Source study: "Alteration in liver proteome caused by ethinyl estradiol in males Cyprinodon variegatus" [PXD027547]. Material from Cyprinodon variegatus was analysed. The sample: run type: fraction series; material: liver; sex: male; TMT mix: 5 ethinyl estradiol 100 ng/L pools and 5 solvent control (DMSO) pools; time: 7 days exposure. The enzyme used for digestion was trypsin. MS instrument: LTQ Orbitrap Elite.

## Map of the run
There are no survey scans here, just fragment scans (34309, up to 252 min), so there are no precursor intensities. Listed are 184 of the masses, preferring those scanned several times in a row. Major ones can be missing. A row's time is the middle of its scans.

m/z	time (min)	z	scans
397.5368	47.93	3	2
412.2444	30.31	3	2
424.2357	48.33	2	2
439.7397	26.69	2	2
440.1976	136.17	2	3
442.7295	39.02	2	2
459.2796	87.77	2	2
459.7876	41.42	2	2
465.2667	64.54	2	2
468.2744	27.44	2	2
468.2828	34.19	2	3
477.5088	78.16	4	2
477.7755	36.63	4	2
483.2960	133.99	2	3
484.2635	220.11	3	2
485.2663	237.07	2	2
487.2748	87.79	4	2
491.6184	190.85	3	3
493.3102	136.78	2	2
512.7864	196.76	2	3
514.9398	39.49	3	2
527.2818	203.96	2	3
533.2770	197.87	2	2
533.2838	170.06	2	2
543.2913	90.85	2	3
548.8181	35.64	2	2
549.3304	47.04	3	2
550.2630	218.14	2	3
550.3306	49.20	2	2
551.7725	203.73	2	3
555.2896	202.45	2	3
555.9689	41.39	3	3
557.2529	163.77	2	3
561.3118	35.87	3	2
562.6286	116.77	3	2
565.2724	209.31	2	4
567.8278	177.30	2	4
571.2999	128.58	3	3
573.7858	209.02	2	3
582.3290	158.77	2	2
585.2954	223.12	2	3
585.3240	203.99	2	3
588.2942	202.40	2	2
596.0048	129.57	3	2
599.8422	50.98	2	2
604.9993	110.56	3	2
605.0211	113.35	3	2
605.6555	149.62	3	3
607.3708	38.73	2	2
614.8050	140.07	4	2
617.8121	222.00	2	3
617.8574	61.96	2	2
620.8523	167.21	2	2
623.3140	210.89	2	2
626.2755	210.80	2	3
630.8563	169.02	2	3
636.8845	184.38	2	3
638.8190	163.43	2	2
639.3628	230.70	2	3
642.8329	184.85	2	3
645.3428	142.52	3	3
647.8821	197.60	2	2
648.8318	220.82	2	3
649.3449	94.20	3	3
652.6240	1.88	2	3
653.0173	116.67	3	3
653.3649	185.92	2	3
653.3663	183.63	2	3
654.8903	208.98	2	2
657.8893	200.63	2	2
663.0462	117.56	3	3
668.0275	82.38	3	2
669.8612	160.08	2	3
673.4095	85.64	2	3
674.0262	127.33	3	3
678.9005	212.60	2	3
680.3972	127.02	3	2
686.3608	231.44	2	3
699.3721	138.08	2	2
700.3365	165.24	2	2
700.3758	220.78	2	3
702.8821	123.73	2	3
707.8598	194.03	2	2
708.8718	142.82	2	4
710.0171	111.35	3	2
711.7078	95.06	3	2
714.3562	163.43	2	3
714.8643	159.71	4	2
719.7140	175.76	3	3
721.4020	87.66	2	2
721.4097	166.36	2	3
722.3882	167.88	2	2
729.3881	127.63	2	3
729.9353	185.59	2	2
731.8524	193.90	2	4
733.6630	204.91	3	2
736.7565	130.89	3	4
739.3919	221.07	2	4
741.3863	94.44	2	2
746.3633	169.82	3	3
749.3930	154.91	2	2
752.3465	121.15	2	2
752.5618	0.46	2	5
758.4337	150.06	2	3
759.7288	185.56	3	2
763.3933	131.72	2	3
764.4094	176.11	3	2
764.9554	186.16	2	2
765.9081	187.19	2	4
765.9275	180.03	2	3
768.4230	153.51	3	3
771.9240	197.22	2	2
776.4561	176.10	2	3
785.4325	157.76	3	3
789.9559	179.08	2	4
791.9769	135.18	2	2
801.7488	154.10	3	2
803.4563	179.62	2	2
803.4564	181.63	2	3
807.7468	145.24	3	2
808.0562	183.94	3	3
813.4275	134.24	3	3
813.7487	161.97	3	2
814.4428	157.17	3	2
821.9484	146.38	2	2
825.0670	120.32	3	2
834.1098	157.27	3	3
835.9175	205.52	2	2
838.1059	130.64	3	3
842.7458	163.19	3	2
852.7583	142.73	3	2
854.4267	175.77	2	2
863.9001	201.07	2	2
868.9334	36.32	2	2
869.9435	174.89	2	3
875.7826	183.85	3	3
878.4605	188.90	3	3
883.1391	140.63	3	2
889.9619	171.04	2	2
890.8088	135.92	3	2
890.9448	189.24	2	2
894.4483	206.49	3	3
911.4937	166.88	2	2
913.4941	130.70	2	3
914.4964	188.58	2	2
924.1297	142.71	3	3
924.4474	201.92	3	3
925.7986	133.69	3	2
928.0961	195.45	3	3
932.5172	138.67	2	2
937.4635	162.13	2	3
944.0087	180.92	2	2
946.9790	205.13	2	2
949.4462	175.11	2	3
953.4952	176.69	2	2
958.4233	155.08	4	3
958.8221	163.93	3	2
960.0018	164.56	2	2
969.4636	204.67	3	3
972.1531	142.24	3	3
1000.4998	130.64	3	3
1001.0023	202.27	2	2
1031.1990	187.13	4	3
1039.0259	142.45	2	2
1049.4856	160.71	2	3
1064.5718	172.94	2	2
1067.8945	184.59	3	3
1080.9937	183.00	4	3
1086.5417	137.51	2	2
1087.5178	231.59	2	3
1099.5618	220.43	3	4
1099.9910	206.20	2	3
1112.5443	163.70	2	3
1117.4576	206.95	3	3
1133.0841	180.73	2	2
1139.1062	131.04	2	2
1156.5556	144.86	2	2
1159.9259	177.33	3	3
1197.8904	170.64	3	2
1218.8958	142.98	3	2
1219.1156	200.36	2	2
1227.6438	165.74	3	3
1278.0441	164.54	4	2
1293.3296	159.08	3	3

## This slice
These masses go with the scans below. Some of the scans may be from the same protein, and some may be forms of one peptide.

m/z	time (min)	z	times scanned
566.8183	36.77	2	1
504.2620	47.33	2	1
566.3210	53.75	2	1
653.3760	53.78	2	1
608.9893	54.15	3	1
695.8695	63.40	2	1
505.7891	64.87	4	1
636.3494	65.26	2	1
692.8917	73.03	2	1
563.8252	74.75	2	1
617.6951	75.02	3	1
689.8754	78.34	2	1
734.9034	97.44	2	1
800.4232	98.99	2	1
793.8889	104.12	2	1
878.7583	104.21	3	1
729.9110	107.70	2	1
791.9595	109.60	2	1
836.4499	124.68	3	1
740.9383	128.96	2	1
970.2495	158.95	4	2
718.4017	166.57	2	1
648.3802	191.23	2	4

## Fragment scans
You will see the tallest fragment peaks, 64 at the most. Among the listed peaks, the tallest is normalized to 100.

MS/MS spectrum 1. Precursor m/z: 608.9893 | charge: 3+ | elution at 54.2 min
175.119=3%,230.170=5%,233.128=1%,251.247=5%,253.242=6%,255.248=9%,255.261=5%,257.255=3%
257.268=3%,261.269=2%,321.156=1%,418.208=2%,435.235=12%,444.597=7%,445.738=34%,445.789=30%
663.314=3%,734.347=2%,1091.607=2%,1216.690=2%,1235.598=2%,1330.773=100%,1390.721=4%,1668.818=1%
Likeliest peptide: [+229.1629]-SSGSDAK[+229.1629]PSDPYR (prob. 90%)
Identified fragments: 175.12 [y1]; 435.24 [y3]; 663.31 [b5]; 734.35 [b6]; 1091.61 [b7]; 1390.72 [b10]; 321.16 [y2-NH3]; 418.21 [y3-NH3]; 230.17 [intact tag]

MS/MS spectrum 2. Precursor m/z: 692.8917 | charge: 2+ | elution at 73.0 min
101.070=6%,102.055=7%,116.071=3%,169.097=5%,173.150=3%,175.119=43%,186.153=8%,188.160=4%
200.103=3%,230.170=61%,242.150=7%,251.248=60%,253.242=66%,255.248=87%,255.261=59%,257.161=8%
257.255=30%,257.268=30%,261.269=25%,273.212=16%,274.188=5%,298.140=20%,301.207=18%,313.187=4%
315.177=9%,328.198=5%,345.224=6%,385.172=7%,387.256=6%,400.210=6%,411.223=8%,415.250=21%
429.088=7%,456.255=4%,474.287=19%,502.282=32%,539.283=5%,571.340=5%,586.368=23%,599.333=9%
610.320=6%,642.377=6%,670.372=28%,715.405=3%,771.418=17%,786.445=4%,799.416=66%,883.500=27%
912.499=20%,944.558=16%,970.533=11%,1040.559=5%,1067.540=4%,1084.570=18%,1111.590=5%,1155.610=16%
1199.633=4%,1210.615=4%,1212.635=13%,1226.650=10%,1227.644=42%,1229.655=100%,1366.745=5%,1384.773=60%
Likeliest peptide: [+229.1629]-ANSPAELQAVR (prob. 99%)
Identified fragments: 175.12 [y1]; 274.19 [y2]; 345.22 [y3]; 586.37 [y5]; 715.41 [y6]; 786.45 [y7]; 883.50 [y8]; 970.53 [y9]; 1084.57 [y10]; 301.21 [b1]; 415.25 [b2]; 502.28 [b3]; 599.33 [b4]; 670.37 [b5]; 799.42 [b6]; 912.50 [b7]; 1040.56 [b8]; 1111.59 [b9]; 257.16 [y2-NH3]; 328.20 [y3-NH3]; 456.26 [y4-NH3]; 1067.54 [y10-NH3]; 273.21 [a1]; 387.26 [a2]; 474.29 [a3]; 571.34 [a4]; 642.38 [a5]; 771.42 [a6]; 1384.77 [prec]; 298.14 [int. PAE]; 313.19 [int. LQA]; 385.17 [int. SPAE]; 411.22 [int. PAEL]; 539.28 [int. PAELQ]; 610.32 [int. PAELQA]; 101.07 [Imm-Q]; 102.06 [Imm-E]; 230.17 [intact tag]

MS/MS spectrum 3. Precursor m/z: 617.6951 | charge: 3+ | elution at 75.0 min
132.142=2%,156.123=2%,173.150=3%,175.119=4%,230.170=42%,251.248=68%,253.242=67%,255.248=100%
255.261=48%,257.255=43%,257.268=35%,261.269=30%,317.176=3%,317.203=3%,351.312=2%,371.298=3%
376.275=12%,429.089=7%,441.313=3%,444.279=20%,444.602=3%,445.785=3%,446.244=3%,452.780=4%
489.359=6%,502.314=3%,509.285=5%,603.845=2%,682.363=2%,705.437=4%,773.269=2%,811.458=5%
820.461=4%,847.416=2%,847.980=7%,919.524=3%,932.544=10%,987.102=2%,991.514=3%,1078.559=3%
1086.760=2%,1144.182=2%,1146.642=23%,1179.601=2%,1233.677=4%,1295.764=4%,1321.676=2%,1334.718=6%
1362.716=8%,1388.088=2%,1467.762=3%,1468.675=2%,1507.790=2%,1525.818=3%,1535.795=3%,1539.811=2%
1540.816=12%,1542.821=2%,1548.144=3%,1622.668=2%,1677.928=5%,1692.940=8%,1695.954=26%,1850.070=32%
Likeliest peptide: [+229.1629]-SEK[+229.1629]EVDSELK[+229.1629] (prob. 90%)
Identified fragments: 376.28 [y1]; 489.36 [y2]; 705.44 [y4]; 820.46 [y5]; 919.52 [y6]; 317.20 [b1]; 446.24 [b2]; 932.54 [b4]; 1146.64 [b6]; 1233.68 [b7]; 1362.72 [b8]; 1334.72 [a8]; 230.17 [intact tag]

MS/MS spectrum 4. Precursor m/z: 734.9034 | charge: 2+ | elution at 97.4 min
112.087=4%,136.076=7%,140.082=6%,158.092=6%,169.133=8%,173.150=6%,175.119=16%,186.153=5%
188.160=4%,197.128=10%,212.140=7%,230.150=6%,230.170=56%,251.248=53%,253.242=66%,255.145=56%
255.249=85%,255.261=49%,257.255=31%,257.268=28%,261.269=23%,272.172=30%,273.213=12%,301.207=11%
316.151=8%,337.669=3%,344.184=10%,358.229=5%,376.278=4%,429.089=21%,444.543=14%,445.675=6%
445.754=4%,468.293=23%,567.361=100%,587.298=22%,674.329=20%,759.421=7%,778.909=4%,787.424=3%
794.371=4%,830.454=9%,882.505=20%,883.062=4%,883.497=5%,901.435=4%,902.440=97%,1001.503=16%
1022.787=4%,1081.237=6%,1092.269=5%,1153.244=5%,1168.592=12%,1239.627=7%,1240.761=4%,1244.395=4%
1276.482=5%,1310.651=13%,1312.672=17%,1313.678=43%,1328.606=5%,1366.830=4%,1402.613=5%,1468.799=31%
Likeliest peptide: [+229.1629]-AGGGDSLDVPVPR (prob. 99%)
Identified fragments: 175.12 [y1]; 272.17 [y2]; 468.29 [y4]; 567.36 [y5]; 882.51 [y8]; 1168.59 [y12]; 301.21 [b1]; 358.23 [b2]; 587.30 [b5]; 674.33 [b6]; 902.44 [b8]; 1001.50 [b9]; 158.09 [y1-NH3]; 255.15 [y2-NH3]; 273.21 [a1]; 1468.80 [prec]; 316.15 [int. DSL]; 112.09 [Imm-R-NH3]; 230.17 [intact tag]

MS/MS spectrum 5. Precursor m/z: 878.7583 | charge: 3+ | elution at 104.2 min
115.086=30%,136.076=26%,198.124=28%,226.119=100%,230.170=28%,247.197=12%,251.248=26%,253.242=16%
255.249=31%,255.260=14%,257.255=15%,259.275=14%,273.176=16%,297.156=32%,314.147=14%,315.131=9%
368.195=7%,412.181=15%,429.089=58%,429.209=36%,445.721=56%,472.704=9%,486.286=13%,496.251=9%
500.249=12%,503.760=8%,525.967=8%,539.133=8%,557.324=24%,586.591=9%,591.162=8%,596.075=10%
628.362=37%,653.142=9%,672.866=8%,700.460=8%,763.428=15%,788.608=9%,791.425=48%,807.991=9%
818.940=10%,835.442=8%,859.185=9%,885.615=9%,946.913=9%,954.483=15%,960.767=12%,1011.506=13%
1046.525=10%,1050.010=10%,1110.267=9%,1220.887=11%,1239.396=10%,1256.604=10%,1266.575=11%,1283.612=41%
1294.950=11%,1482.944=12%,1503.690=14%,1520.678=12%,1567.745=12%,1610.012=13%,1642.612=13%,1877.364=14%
Likeliest peptide: [+229.1629]-QQAAYYGTGNPQAMGAAPQAPQGQ (prob. 90%)
Identified fragments: 429.21 [y4]; 500.25 [y5]; 486.29 [b2]; 557.32 [b3]; 628.36 [b4]; 791.43 [b5]; 954.48 [b6]; 1011.51 [b7]; 1283.61 [b10]; 314.15 [y3-H2O]; 315.13 [y3-NH3]; 412.18 [y4-NH3]; 763.43 [a5]; 297.16 [int. PQA]; 368.20 [int. AAPQ]; 136.08 [Imm-Y]; 230.17 [intact tag]

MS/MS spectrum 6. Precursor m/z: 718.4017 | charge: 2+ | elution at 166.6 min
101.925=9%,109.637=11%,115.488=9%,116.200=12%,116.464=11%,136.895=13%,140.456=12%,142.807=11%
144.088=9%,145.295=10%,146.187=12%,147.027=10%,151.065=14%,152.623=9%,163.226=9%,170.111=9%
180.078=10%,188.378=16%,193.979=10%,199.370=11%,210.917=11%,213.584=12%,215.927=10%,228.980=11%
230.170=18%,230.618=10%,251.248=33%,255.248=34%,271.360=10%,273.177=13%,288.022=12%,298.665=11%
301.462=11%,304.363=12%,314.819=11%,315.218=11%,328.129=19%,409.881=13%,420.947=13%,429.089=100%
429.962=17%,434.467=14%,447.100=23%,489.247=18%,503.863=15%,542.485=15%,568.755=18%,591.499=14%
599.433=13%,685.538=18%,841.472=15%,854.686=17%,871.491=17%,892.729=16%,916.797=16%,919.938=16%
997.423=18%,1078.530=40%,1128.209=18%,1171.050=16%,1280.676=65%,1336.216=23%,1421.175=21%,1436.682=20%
Likeliest peptide: no confident match

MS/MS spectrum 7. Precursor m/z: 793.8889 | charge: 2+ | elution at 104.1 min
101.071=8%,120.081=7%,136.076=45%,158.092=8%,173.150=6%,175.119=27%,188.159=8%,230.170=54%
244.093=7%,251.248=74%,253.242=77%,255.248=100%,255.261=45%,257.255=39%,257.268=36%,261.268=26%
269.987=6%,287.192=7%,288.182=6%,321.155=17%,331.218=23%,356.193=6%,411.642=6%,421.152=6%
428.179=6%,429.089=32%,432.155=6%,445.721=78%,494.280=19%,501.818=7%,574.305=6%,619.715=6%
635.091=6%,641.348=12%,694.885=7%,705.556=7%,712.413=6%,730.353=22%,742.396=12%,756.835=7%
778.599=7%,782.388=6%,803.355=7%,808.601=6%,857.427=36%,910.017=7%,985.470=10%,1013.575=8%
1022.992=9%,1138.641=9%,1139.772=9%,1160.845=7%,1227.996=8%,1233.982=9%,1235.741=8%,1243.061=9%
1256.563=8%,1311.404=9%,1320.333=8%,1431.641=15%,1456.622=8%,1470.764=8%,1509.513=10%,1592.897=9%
Likeliest peptide: [+229.1629]-TYFTDQTYYR (prob. 99%)
Identified fragments: 175.12 [y1]; 730.35 [y5]; 1256.56 [y9]; 331.22 [b1]; 494.28 [b2]; 641.35 [b3]; 742.40 [b4]; 857.43 [b5]; 158.09 [y1-NH3]; 321.16 [y2-NH3]; 428.18 [int. TYY]; 101.07 [Imm-Q]; 120.08 [Imm-F]; 136.08 [Imm-Y]; 230.17 [intact tag]

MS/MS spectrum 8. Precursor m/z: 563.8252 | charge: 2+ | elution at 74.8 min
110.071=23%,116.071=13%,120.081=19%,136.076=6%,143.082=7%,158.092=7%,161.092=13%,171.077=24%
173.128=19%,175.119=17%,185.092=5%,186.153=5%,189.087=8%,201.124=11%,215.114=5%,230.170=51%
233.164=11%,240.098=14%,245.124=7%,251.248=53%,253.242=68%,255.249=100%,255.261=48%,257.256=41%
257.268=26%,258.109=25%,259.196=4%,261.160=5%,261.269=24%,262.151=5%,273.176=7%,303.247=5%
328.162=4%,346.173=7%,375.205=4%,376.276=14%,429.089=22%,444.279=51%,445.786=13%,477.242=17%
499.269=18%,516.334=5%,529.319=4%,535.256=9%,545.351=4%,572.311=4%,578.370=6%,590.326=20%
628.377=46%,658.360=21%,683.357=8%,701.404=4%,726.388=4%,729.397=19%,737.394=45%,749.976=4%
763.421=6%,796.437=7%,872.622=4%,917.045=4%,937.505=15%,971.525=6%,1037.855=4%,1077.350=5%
Likeliest peptide: [+229.1629]-GPDPSLVGR (prob. 65%)
Identified fragments: 175.12 [y1]; 628.38 [y6]; 499.27 [b3]; 683.36 [b5]; 796.44 [b6]; 158.09 [y1-NH3]; 215.11 [y2-NH3]; 726.39 [y7-NH3]; 259.20 [a1]; 230.17 [intact tag]

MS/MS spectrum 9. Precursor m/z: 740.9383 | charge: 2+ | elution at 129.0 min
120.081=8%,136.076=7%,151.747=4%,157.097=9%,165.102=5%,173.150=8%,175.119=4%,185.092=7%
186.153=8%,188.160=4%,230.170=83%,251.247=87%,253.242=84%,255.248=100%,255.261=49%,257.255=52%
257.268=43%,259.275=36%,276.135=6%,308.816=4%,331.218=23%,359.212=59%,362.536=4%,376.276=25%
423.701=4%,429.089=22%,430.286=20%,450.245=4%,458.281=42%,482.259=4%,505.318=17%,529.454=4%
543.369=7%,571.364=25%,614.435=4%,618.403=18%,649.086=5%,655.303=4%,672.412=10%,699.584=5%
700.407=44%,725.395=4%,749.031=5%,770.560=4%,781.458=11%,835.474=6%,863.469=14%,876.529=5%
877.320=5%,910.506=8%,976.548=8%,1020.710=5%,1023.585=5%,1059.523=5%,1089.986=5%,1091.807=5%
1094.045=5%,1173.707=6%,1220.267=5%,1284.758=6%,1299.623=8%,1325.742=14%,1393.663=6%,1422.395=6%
Likeliest peptide: [+229.1629]-EVIEYLEK[+229.1629] (prob. 99%)
Identified fragments: 376.28 [y1]; 505.32 [y2]; 618.40 [y3]; 781.46 [y4]; 910.51 [y5]; 1023.59 [y6]; 359.21 [b1]; 458.28 [b2]; 571.36 [b3]; 700.41 [b4]; 863.47 [b5]; 976.55 [b6]; 331.22 [a1]; 430.29 [a2]; 543.37 [a3]; 672.41 [a4]; 835.47 [a5]; 136.08 [Imm-Y]; 230.17 [intact tag]

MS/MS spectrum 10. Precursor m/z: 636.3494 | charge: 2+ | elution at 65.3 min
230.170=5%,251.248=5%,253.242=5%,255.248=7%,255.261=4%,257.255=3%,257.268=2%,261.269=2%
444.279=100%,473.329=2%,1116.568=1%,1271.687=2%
Likeliest peptide: [+229.1629]-SSSEEFK[+229.1629] (prob. 60%)
Identified fragments: 1271.69 [prec]; 230.17 [intact tag]

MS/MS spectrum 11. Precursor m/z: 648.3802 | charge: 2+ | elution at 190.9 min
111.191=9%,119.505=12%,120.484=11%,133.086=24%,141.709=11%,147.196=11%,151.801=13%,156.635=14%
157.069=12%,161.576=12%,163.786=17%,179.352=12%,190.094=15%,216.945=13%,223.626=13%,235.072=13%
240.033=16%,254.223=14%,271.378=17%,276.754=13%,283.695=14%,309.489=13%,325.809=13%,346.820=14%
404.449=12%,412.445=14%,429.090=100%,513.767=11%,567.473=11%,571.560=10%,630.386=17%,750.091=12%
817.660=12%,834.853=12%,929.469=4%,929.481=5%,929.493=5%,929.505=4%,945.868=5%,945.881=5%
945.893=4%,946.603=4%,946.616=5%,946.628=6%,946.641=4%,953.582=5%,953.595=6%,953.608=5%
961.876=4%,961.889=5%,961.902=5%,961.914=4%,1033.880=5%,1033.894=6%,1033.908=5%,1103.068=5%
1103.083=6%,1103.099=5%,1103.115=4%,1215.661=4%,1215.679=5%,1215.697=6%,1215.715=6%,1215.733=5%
Likeliest peptide: unassigned

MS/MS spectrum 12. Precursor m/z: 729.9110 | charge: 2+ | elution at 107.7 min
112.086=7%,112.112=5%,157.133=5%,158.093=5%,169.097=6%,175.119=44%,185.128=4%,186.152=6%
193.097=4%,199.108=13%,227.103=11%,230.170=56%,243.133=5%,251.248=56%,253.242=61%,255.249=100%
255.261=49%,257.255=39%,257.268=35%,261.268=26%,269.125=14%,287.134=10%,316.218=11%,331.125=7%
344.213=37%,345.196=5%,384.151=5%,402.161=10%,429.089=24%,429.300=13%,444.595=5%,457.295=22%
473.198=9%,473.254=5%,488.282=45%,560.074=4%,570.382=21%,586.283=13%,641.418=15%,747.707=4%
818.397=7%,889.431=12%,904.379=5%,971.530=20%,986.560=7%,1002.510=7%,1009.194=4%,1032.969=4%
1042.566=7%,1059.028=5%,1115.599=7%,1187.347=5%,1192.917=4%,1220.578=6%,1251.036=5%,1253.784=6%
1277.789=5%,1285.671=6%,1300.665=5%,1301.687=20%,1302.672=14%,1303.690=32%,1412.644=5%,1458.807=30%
Likeliest peptide: [+229.1629]-NLLASGADAIER (prob. 99%)
Identified fragments: 175.12 [y1]; 488.28 [y4]; 818.40 [y8]; 889.43 [y9]; 1002.51 [y10]; 1115.60 [y11]; 344.21 [b1]; 457.30 [b2]; 570.38 [b3]; 641.42 [b4]; 971.53 [b8]; 1042.57 [b9]; 158.09 [y1-NH3]; 287.13 [y2-NH3]; 586.28 [y5-NH3]; 316.22 [a1]; 429.30 [a2]; 1458.81 [prec]; 331.13 [int. SGAD]; 112.09 [Imm-R-NH3]; 230.17 [intact tag]

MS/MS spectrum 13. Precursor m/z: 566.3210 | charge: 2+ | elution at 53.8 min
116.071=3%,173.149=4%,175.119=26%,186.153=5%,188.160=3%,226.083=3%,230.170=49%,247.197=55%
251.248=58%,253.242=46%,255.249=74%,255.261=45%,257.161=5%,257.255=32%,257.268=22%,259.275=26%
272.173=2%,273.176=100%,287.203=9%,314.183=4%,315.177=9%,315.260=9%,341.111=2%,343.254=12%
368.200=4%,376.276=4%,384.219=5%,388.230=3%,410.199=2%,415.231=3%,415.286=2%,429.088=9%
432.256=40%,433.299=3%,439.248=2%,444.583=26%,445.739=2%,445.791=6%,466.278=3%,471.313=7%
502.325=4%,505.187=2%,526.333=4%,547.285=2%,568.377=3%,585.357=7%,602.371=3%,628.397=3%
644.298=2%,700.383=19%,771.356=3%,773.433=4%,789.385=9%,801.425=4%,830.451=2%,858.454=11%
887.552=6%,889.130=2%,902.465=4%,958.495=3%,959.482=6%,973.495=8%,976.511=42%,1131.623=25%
Likeliest peptide: [+229.1629]-IQNDTGVR (prob. 99%)
Identified fragments: 175.12 [y1]; 432.26 [y4]; 547.29 [y5]; 789.39 [y7]; 343.25 [b1]; 471.31 [b2]; 585.36 [b3]; 700.38 [b4]; 801.43 [b5]; 858.45 [b6]; 257.16 [y2-NH3]; 314.18 [y3-NH3]; 415.23 [y4-NH3]; 644.30 [y6-NH3]; 315.26 [a1]; 773.43 [a5]; 830.45 [a6]; 230.17 [intact tag]

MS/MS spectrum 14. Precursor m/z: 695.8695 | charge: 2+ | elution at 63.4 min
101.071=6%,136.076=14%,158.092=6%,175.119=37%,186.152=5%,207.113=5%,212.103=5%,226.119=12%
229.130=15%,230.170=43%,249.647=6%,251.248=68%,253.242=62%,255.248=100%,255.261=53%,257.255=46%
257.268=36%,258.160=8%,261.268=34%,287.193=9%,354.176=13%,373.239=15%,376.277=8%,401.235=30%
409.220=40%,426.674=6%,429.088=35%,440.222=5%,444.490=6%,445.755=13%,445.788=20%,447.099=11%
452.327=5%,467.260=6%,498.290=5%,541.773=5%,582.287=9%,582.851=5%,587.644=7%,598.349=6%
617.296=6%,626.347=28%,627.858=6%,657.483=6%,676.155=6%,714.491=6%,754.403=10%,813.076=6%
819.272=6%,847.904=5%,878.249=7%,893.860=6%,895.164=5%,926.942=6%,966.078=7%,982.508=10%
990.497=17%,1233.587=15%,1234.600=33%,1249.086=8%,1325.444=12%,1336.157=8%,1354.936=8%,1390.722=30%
Likeliest peptide: [+229.1629]-GNPQQIDYAR (prob. 99%)
Identified fragments: 175.12 [y1]; 409.22 [y3]; 990.50 [y8]; 287.19 [b1]; 401.24 [b2]; 498.29 [b3]; 626.35 [b4]; 754.40 [b5]; 982.51 [b7]; 158.09 [y1-NH3]; 229.13 [y2-NH3]; 373.24 [a2]; 598.35 [a4]; 1390.72 [prec]; 354.18 [int. PQQ]; 467.26 [int. PQQI]; 582.29 [int. PQQID]; 101.07 [Imm-Q]; 136.08 [Imm-Y]; 230.17 [intact tag]

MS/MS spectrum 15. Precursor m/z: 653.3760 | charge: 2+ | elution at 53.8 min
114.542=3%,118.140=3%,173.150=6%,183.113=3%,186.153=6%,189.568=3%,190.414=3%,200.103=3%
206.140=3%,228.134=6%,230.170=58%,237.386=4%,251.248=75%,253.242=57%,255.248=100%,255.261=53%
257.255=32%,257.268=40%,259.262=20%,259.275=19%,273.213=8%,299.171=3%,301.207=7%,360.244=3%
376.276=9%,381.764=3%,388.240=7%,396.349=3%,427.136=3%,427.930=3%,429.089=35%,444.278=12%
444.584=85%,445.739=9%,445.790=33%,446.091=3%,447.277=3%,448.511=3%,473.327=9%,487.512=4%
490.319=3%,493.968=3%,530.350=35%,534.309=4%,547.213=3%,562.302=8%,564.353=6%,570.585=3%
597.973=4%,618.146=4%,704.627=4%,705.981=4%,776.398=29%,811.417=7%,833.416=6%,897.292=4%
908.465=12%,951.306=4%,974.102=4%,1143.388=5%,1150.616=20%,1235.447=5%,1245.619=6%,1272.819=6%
Likeliest peptide: [+229.1629]-ASSSVDGPK[+229.1629] (prob. 90%)
Identified fragments: 376.28 [y1]; 473.33 [y2]; 530.35 [y3]; 301.21 [b1]; 388.24 [b2]; 562.30 [b4]; 776.40 [b6]; 833.42 [b7]; 273.21 [a1]; 360.24 [a2]; 447.28 [a3]; 534.31 [a4]; 230.17 [intact tag]

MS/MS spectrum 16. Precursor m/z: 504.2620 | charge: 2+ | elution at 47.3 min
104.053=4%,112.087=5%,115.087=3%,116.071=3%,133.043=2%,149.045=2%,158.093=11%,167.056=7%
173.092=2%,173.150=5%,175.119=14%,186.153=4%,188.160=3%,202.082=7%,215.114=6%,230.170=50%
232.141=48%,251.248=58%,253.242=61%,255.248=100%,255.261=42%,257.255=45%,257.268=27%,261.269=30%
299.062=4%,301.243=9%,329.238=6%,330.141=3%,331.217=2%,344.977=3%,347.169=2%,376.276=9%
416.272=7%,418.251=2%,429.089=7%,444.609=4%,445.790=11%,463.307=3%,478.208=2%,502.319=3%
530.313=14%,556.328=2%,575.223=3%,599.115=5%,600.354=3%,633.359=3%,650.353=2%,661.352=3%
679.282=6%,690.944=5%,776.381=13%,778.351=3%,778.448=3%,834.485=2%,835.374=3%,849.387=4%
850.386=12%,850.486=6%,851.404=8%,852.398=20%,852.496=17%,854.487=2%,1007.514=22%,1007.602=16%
Likeliest peptide: [+229.1629]-VSNMDGR (prob. 99%)
Identified fragments: 175.12 [y1]; 232.14 [y2]; 347.17 [y3]; 478.21 [y4]; 679.28 [y6]; 329.24 [b1]; 416.27 [b2]; 530.31 [b3]; 661.35 [b4]; 776.38 [b5]; 158.09 [y1-NH3]; 215.11 [y2-NH3]; 330.14 [y3-NH3]; 575.22 [y5-NH3]; 301.24 [a1]; 502.32 [a3]; 633.36 [a4]; 1007.51 [prec]; 104.05 [Imm-M]; 112.09 [Imm-R-NH3]; 230.17 [intact tag]

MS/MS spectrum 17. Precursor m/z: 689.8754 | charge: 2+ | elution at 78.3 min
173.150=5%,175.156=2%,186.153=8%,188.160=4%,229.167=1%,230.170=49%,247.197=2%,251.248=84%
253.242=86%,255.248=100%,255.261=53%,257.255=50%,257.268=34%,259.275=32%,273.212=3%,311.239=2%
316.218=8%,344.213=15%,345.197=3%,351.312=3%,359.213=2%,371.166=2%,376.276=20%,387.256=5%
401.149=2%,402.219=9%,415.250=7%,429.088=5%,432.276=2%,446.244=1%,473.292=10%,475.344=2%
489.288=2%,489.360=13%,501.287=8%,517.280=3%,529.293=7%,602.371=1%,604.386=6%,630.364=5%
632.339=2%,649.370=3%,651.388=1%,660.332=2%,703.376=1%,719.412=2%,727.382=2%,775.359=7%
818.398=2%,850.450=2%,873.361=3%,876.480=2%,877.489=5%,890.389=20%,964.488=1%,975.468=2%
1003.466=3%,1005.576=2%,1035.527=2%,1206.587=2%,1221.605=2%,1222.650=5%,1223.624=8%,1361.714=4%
Likeliest peptide: [+229.1629]-NANMDDIK[+229.1629] (prob. 99%)
Identified fragments: 376.28 [y1]; 489.36 [y2]; 604.39 [y3]; 719.41 [y4]; 850.45 [y5]; 964.49 [y6]; 1035.53 [y7]; 344.21 [b1]; 415.25 [b2]; 529.29 [b3]; 660.33 [b4]; 775.36 [b5]; 890.39 [b6]; 1003.47 [b7]; 873.36 [b6-NH3]; 316.22 [a1]; 387.26 [a2]; 632.34 [a4]; 230.17 [intact tag]

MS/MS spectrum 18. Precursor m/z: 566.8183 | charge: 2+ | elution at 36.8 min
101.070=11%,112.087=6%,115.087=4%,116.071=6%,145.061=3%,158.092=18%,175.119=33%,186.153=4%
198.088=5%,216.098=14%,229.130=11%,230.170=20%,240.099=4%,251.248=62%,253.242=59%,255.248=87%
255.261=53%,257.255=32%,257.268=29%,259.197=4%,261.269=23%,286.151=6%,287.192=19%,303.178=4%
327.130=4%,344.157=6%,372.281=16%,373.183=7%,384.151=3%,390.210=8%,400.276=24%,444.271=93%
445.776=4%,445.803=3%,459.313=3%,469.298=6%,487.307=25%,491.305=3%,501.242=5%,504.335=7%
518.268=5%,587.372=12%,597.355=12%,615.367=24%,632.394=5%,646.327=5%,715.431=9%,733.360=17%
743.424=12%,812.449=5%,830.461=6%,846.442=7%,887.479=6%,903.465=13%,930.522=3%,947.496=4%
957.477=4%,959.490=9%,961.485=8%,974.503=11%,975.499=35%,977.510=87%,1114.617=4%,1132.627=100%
Likeliest peptide: [+229.1629]-GISQQSGAR (prob. 99%)
Identified fragments: 175.12 [y1]; 303.18 [y3]; 390.21 [y4]; 518.27 [y5]; 646.33 [y6]; 733.36 [y7]; 846.44 [y8]; 287.19 [b1]; 400.28 [b2]; 487.31 [b3]; 615.37 [b4]; 743.42 [b5]; 830.46 [b6]; 887.48 [b7]; 158.09 [y1-NH3]; 229.13 [y2-NH3]; 286.15 [y3-NH3]; 373.18 [y4-NH3]; 501.24 [y5-NH3]; 469.30 [b3-H2O]; 597.36 [b4-H2O]; 812.45 [b6-H2O]; 259.20 [a1]; 372.28 [a2]; 459.31 [a3]; 587.37 [a4]; 715.43 [a5]; 1132.63 [prec]; 198.09 [int. SGA-H2O]; 216.10 [int. SGA]; 344.16 [int. SQQ]; 101.07 [Imm-Q]; 112.09 [Imm-R-NH3]; 230.17 [intact tag]

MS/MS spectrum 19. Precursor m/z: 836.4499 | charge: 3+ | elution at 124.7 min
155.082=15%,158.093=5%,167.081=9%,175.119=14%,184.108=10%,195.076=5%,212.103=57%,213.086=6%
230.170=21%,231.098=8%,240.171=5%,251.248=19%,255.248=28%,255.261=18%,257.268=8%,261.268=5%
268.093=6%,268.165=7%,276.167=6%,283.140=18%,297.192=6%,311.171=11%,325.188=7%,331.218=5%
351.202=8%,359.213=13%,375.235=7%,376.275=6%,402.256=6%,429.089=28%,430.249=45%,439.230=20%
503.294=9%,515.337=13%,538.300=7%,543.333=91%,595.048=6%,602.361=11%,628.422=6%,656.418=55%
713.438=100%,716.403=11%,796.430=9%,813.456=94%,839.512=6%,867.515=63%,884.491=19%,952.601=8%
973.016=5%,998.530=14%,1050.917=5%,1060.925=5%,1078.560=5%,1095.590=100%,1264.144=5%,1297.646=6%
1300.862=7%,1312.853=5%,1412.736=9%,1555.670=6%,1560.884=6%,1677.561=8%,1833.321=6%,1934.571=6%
Likeliest peptide: [+229.1629]-EALLGPGITESDPNAPNVQVTR (prob. 99%)
Identified fragments: 175.12 [y1]; 276.17 [y2]; 375.24 [y3]; 503.29 [y4]; 602.36 [y5]; 716.40 [y6]; 813.46 [y7]; 884.49 [y8]; 998.53 [y9]; 1095.59 [y10]; 1297.65 [y12]; 359.21 [b1]; 430.25 [b2]; 543.33 [b3]; 656.42 [b4]; 713.44 [b5]; 867.52 [b7]; 1412.74 [b12]; 158.09 [y1-NH3]; 796.43 [y7-NH3]; 1078.56 [y10-NH3]; 331.22 [a1]; 402.26 [a2]; 515.34 [a3]; 628.42 [a4]; 839.51 [a7]; 155.08 [int. GP]; 184.11 [int. PN-CO]; 212.10 [int. PN]; 213.09 [int. DP]; 231.10 [int. TE]; 268.17 [int. LGP]; 283.14 [int. PNA]; 311.17 [int. PNV]; 325.19 [int. LGPG]; 439.23 [int. PNVQ]; 538.30 [int. PNVQV]; 230.17 [intact tag]

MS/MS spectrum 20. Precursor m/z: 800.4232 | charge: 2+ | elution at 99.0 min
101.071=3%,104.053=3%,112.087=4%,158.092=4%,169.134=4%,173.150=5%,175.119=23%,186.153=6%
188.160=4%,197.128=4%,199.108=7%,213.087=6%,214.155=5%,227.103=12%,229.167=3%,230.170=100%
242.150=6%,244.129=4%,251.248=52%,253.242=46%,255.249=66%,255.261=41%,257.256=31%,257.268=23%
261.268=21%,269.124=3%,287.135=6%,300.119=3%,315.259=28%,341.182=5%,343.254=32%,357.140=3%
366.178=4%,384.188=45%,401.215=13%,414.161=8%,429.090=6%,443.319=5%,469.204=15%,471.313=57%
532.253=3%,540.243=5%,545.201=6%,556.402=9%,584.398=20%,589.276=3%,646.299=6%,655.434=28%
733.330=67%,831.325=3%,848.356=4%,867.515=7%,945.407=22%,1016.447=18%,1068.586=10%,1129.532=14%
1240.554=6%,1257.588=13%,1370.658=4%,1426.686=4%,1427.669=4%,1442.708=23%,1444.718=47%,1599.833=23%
Likeliest peptide: [+229.1629]-IQIAPDSGGMPER (prob. 99%)
Identified fragments: 175.12 [y1]; 401.22 [y3]; 532.25 [y4]; 589.28 [y5]; 646.30 [y6]; 733.33 [y7]; 848.36 [y8]; 945.41 [y9]; 1016.45 [y10]; 1129.53 [y11]; 1257.59 [y12]; 343.25 [b1]; 471.31 [b2]; 584.40 [b3]; 655.43 [b4]; 867.52 [b6]; 1068.59 [b9]; 158.09 [y1-NH3]; 287.14 [y2-NH3]; 384.19 [y3-NH3]; 831.33 [y8-NH3]; 1240.55 [y12-NH3]; 315.26 [a1]; 443.32 [a2]; 556.40 [a3]; 1599.83 [prec]; 199.11 [int. PE-CO]; 213.09 [int. PD]; 214.16 [int. QI-CO]; 227.10 [int. PE]; 242.15 [int. QI]; 300.12 [int. PDS]; 357.14 [int. PDSG]; 414.16 [int. PDSGG]; 545.20 [int. PDSGGM]; 101.07 [Imm-Q]; 104.05 [Imm-M]; 112.09 [Imm-R-NH3]; 230.17 [intact tag]

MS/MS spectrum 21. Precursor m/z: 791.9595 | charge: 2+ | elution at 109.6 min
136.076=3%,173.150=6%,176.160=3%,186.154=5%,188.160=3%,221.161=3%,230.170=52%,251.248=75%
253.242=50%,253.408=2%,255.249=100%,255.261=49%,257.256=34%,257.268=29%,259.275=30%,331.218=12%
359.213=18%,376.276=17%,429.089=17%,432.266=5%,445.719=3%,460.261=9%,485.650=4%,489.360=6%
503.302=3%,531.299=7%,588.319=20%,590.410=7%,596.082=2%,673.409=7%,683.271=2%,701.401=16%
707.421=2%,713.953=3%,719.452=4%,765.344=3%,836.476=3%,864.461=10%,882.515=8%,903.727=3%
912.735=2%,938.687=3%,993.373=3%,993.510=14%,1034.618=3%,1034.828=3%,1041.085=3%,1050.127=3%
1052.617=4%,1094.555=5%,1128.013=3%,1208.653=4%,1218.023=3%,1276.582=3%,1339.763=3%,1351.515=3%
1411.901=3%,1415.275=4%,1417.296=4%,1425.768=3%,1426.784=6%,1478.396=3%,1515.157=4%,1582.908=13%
Likeliest peptide: [+229.1629]-ETAGLYETLK[+229.1629] (prob. 99%)
Identified fragments: 376.28 [y1]; 489.36 [y2]; 590.41 [y3]; 719.45 [y4]; 882.52 [y5]; 1052.62 [y7]; 359.21 [b1]; 460.26 [b2]; 531.30 [b3]; 588.32 [b4]; 701.40 [b5]; 864.46 [b6]; 993.51 [b7]; 1094.56 [b8]; 1034.62 [y7-H2O]; 331.22 [a1]; 432.27 [a2]; 503.30 [a3]; 673.41 [a5]; 836.48 [a6]; 1582.91 [prec]; 136.08 [Imm-Y]; 230.17 [intact tag]

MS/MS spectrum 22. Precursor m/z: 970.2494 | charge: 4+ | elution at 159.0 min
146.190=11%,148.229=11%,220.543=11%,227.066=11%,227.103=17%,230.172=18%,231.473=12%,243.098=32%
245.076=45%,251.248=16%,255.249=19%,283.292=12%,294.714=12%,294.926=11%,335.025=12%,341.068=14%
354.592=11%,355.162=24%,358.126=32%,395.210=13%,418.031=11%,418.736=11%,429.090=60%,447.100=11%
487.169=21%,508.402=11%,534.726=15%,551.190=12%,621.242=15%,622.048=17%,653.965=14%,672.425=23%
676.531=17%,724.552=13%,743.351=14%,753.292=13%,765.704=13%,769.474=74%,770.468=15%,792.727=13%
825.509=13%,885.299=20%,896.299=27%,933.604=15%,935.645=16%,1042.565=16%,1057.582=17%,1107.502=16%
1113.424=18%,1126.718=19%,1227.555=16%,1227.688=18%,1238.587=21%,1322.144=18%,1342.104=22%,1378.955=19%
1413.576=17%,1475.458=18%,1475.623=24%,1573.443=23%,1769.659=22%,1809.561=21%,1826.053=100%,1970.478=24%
Likeliest peptide: [+42.0106]-AEDEVTPEQLAAIAAENEEPEPVNYK[+229.1629]PPAQK[+229.1629] (prob. 90%)
Identified fragments: 672.43 [y4]; 769.47 [y5]; 1126.72 [y6]; 1826.05 [y12]; 1042.57 [y14(2+)]; 243.10 [b2]; 358.13 [b3]; 487.17 [b4]; 355.16 [int. PEQ]; 230.17 [intact tag]

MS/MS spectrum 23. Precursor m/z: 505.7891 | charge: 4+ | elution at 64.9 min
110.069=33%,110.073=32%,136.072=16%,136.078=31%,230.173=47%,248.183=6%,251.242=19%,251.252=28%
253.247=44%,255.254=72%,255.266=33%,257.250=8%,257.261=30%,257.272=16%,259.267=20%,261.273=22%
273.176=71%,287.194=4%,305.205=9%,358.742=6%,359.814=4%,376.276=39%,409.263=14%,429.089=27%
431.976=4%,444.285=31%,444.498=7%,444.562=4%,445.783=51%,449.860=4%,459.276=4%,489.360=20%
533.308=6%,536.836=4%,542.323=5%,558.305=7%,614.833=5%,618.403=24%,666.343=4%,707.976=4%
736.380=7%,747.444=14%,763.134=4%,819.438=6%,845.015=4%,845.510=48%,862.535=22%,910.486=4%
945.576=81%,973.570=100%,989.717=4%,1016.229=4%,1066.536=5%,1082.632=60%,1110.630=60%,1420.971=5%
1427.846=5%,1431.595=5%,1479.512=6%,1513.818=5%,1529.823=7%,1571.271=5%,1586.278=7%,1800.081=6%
Likeliest peptide: [+229.1629]-K[+229.1629]EEQHYEELK[+229.1629] (prob. 99%)
Identified fragments: 376.28 [y1]; 489.36 [y2]; 618.40 [y3]; 747.44 [y4]; 358.74 [b2(2+)]; 845.51 [b3]; 973.57 [b4]; 1110.63 [b5]; 945.58 [a4]; 1082.63 [a5]; 110.07 [Imm-H]; 136.08 [Imm-Y]

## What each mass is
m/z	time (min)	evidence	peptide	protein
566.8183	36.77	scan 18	[+229.1629]-GISQQSGAR	Far upstream element (FUSE) binding protein 1 (A0A3Q2FW85)
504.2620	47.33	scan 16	[+229.1629]-VSNMDGR	ATP-binding cassette, sub-family D (ALD), member 2 (A0A3Q2DLC0)
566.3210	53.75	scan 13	[+229.1629]-IQNDTGVR	Far upstream element (FUSE) binding protein 1 (A0A3Q2FW85)
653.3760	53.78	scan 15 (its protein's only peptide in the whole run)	[+229.1629]-ASSSVDGPK[+229.1629]	CNOT2 (rests on one peptide)
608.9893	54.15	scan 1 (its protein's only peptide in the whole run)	[+229.1629]-SSGSDAK[+229.1629]PSDPYR	Caspase-3 (A0A3Q2DFW7) (rests on one peptide)
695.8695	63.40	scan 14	[+229.1629]-GNPQQIDYAR	Far upstream element (FUSE) binding protein 1 (A0A3Q2FW85)
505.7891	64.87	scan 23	[+229.1629]-K[+229.1629]EEQHYEELK[+229.1629]	Nucleobindin 2 (A0A3Q2E7I9)
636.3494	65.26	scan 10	[+229.1629]-SSSEEFK[+229.1629] (uncertain)	Far upstream element (FUSE) binding protein 1 (A0A3Q2FW85), if the peptide is right
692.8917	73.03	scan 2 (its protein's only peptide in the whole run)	[+229.1629]-ANSPAELQAVR	Coatomer subunit epsilon (A0A3Q2G5P0) (rests on one peptide)
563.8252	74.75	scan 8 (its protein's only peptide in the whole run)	[+229.1629]-GPDPSLVGR (uncertain)	Optineurin (A0A3Q2DNE4), if the peptide is right (rests on one peptide)
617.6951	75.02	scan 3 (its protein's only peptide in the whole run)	[+229.1629]-SEK[+229.1629]EVDSELK[+229.1629]	Solute carrier family 35 member A1 (A0A3Q2DNV4) (rests on one peptide)
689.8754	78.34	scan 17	[+229.1629]-NANMDDIK[+229.1629]	Nucleobindin 2 (A0A3Q2E7I9)
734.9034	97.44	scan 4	[+229.1629]-AGGGDSLDVPVPR	Far upstream element (FUSE) binding protein 1 (A0A3Q2FW85)
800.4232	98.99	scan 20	[+229.1629]-IQIAPDSGGMPER	Far upstream element (FUSE) binding protein 1 (A0A3Q2FW85)
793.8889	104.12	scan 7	[+229.1629]-TYFTDQTYYR	ATP-binding cassette, sub-family D (ALD), member 2 (A0A3Q2DLC0)
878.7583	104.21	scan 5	[+229.1629]-QQAAYYGTGNPQAMGAAPQAPQGQ	a variant or close relative of Far upstream element (FUSE) binding protein 1 (A0A3Q2FW85)
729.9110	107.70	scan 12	[+229.1629]-NLLASGADAIER	ATP-binding cassette, sub-family D (ALD), member 2 (A0A3Q2DLC0)
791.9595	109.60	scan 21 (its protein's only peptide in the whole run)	[+229.1629]-ETAGLYETLK[+229.1629]	26S proteasome non-ATPase regulatory subunit 8 (A0A3Q2C9F3) (rests on one peptide)
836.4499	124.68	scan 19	[+229.1629]-EALLGPGITESDPNAPNVQVTR	ARHGDIA
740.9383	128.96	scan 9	[+229.1629]-EVIEYLEK[+229.1629]	Nucleobindin 2 (A0A3Q2E7I9)
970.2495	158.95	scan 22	[+42.0106]-AEDEVTPEQLAAIAAENEEPEPVNYK[+229.1629]PPAQK[+229.1629]	ARHGDIA
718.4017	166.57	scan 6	unlabelled	-
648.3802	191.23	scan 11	unlabelled	-

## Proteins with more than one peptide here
- Scans 4, 5, 13, 14, 18 and 20: 6 peptides of Far upstream element (FUSE) binding protein 1 (A0A3Q2FW85) or of its close relatives. Scan 10 may belong here too.
- Scans 7, 12 and 16: 3 peptides of ATP-binding cassette, sub-family D (ALD), member 2 (A0A3Q2DLC0). These scans cover residues 189-205 and 397-408 of its 736 residues.
- Scans 9, 17 and 23: 3 peptides of Nucleobindin 2 (A0A3Q2E7I9). These scans cover residues 57-64, 74-81 and 202-211 of its 416 residues.
- Scans 19 and 22: 2 peptides of Rho GDP-dissociation inhibitor 1 (ARHGDIA, A0A3Q2GEE8). These scans cover residues 2-32 and 52-73 of its 203 residues.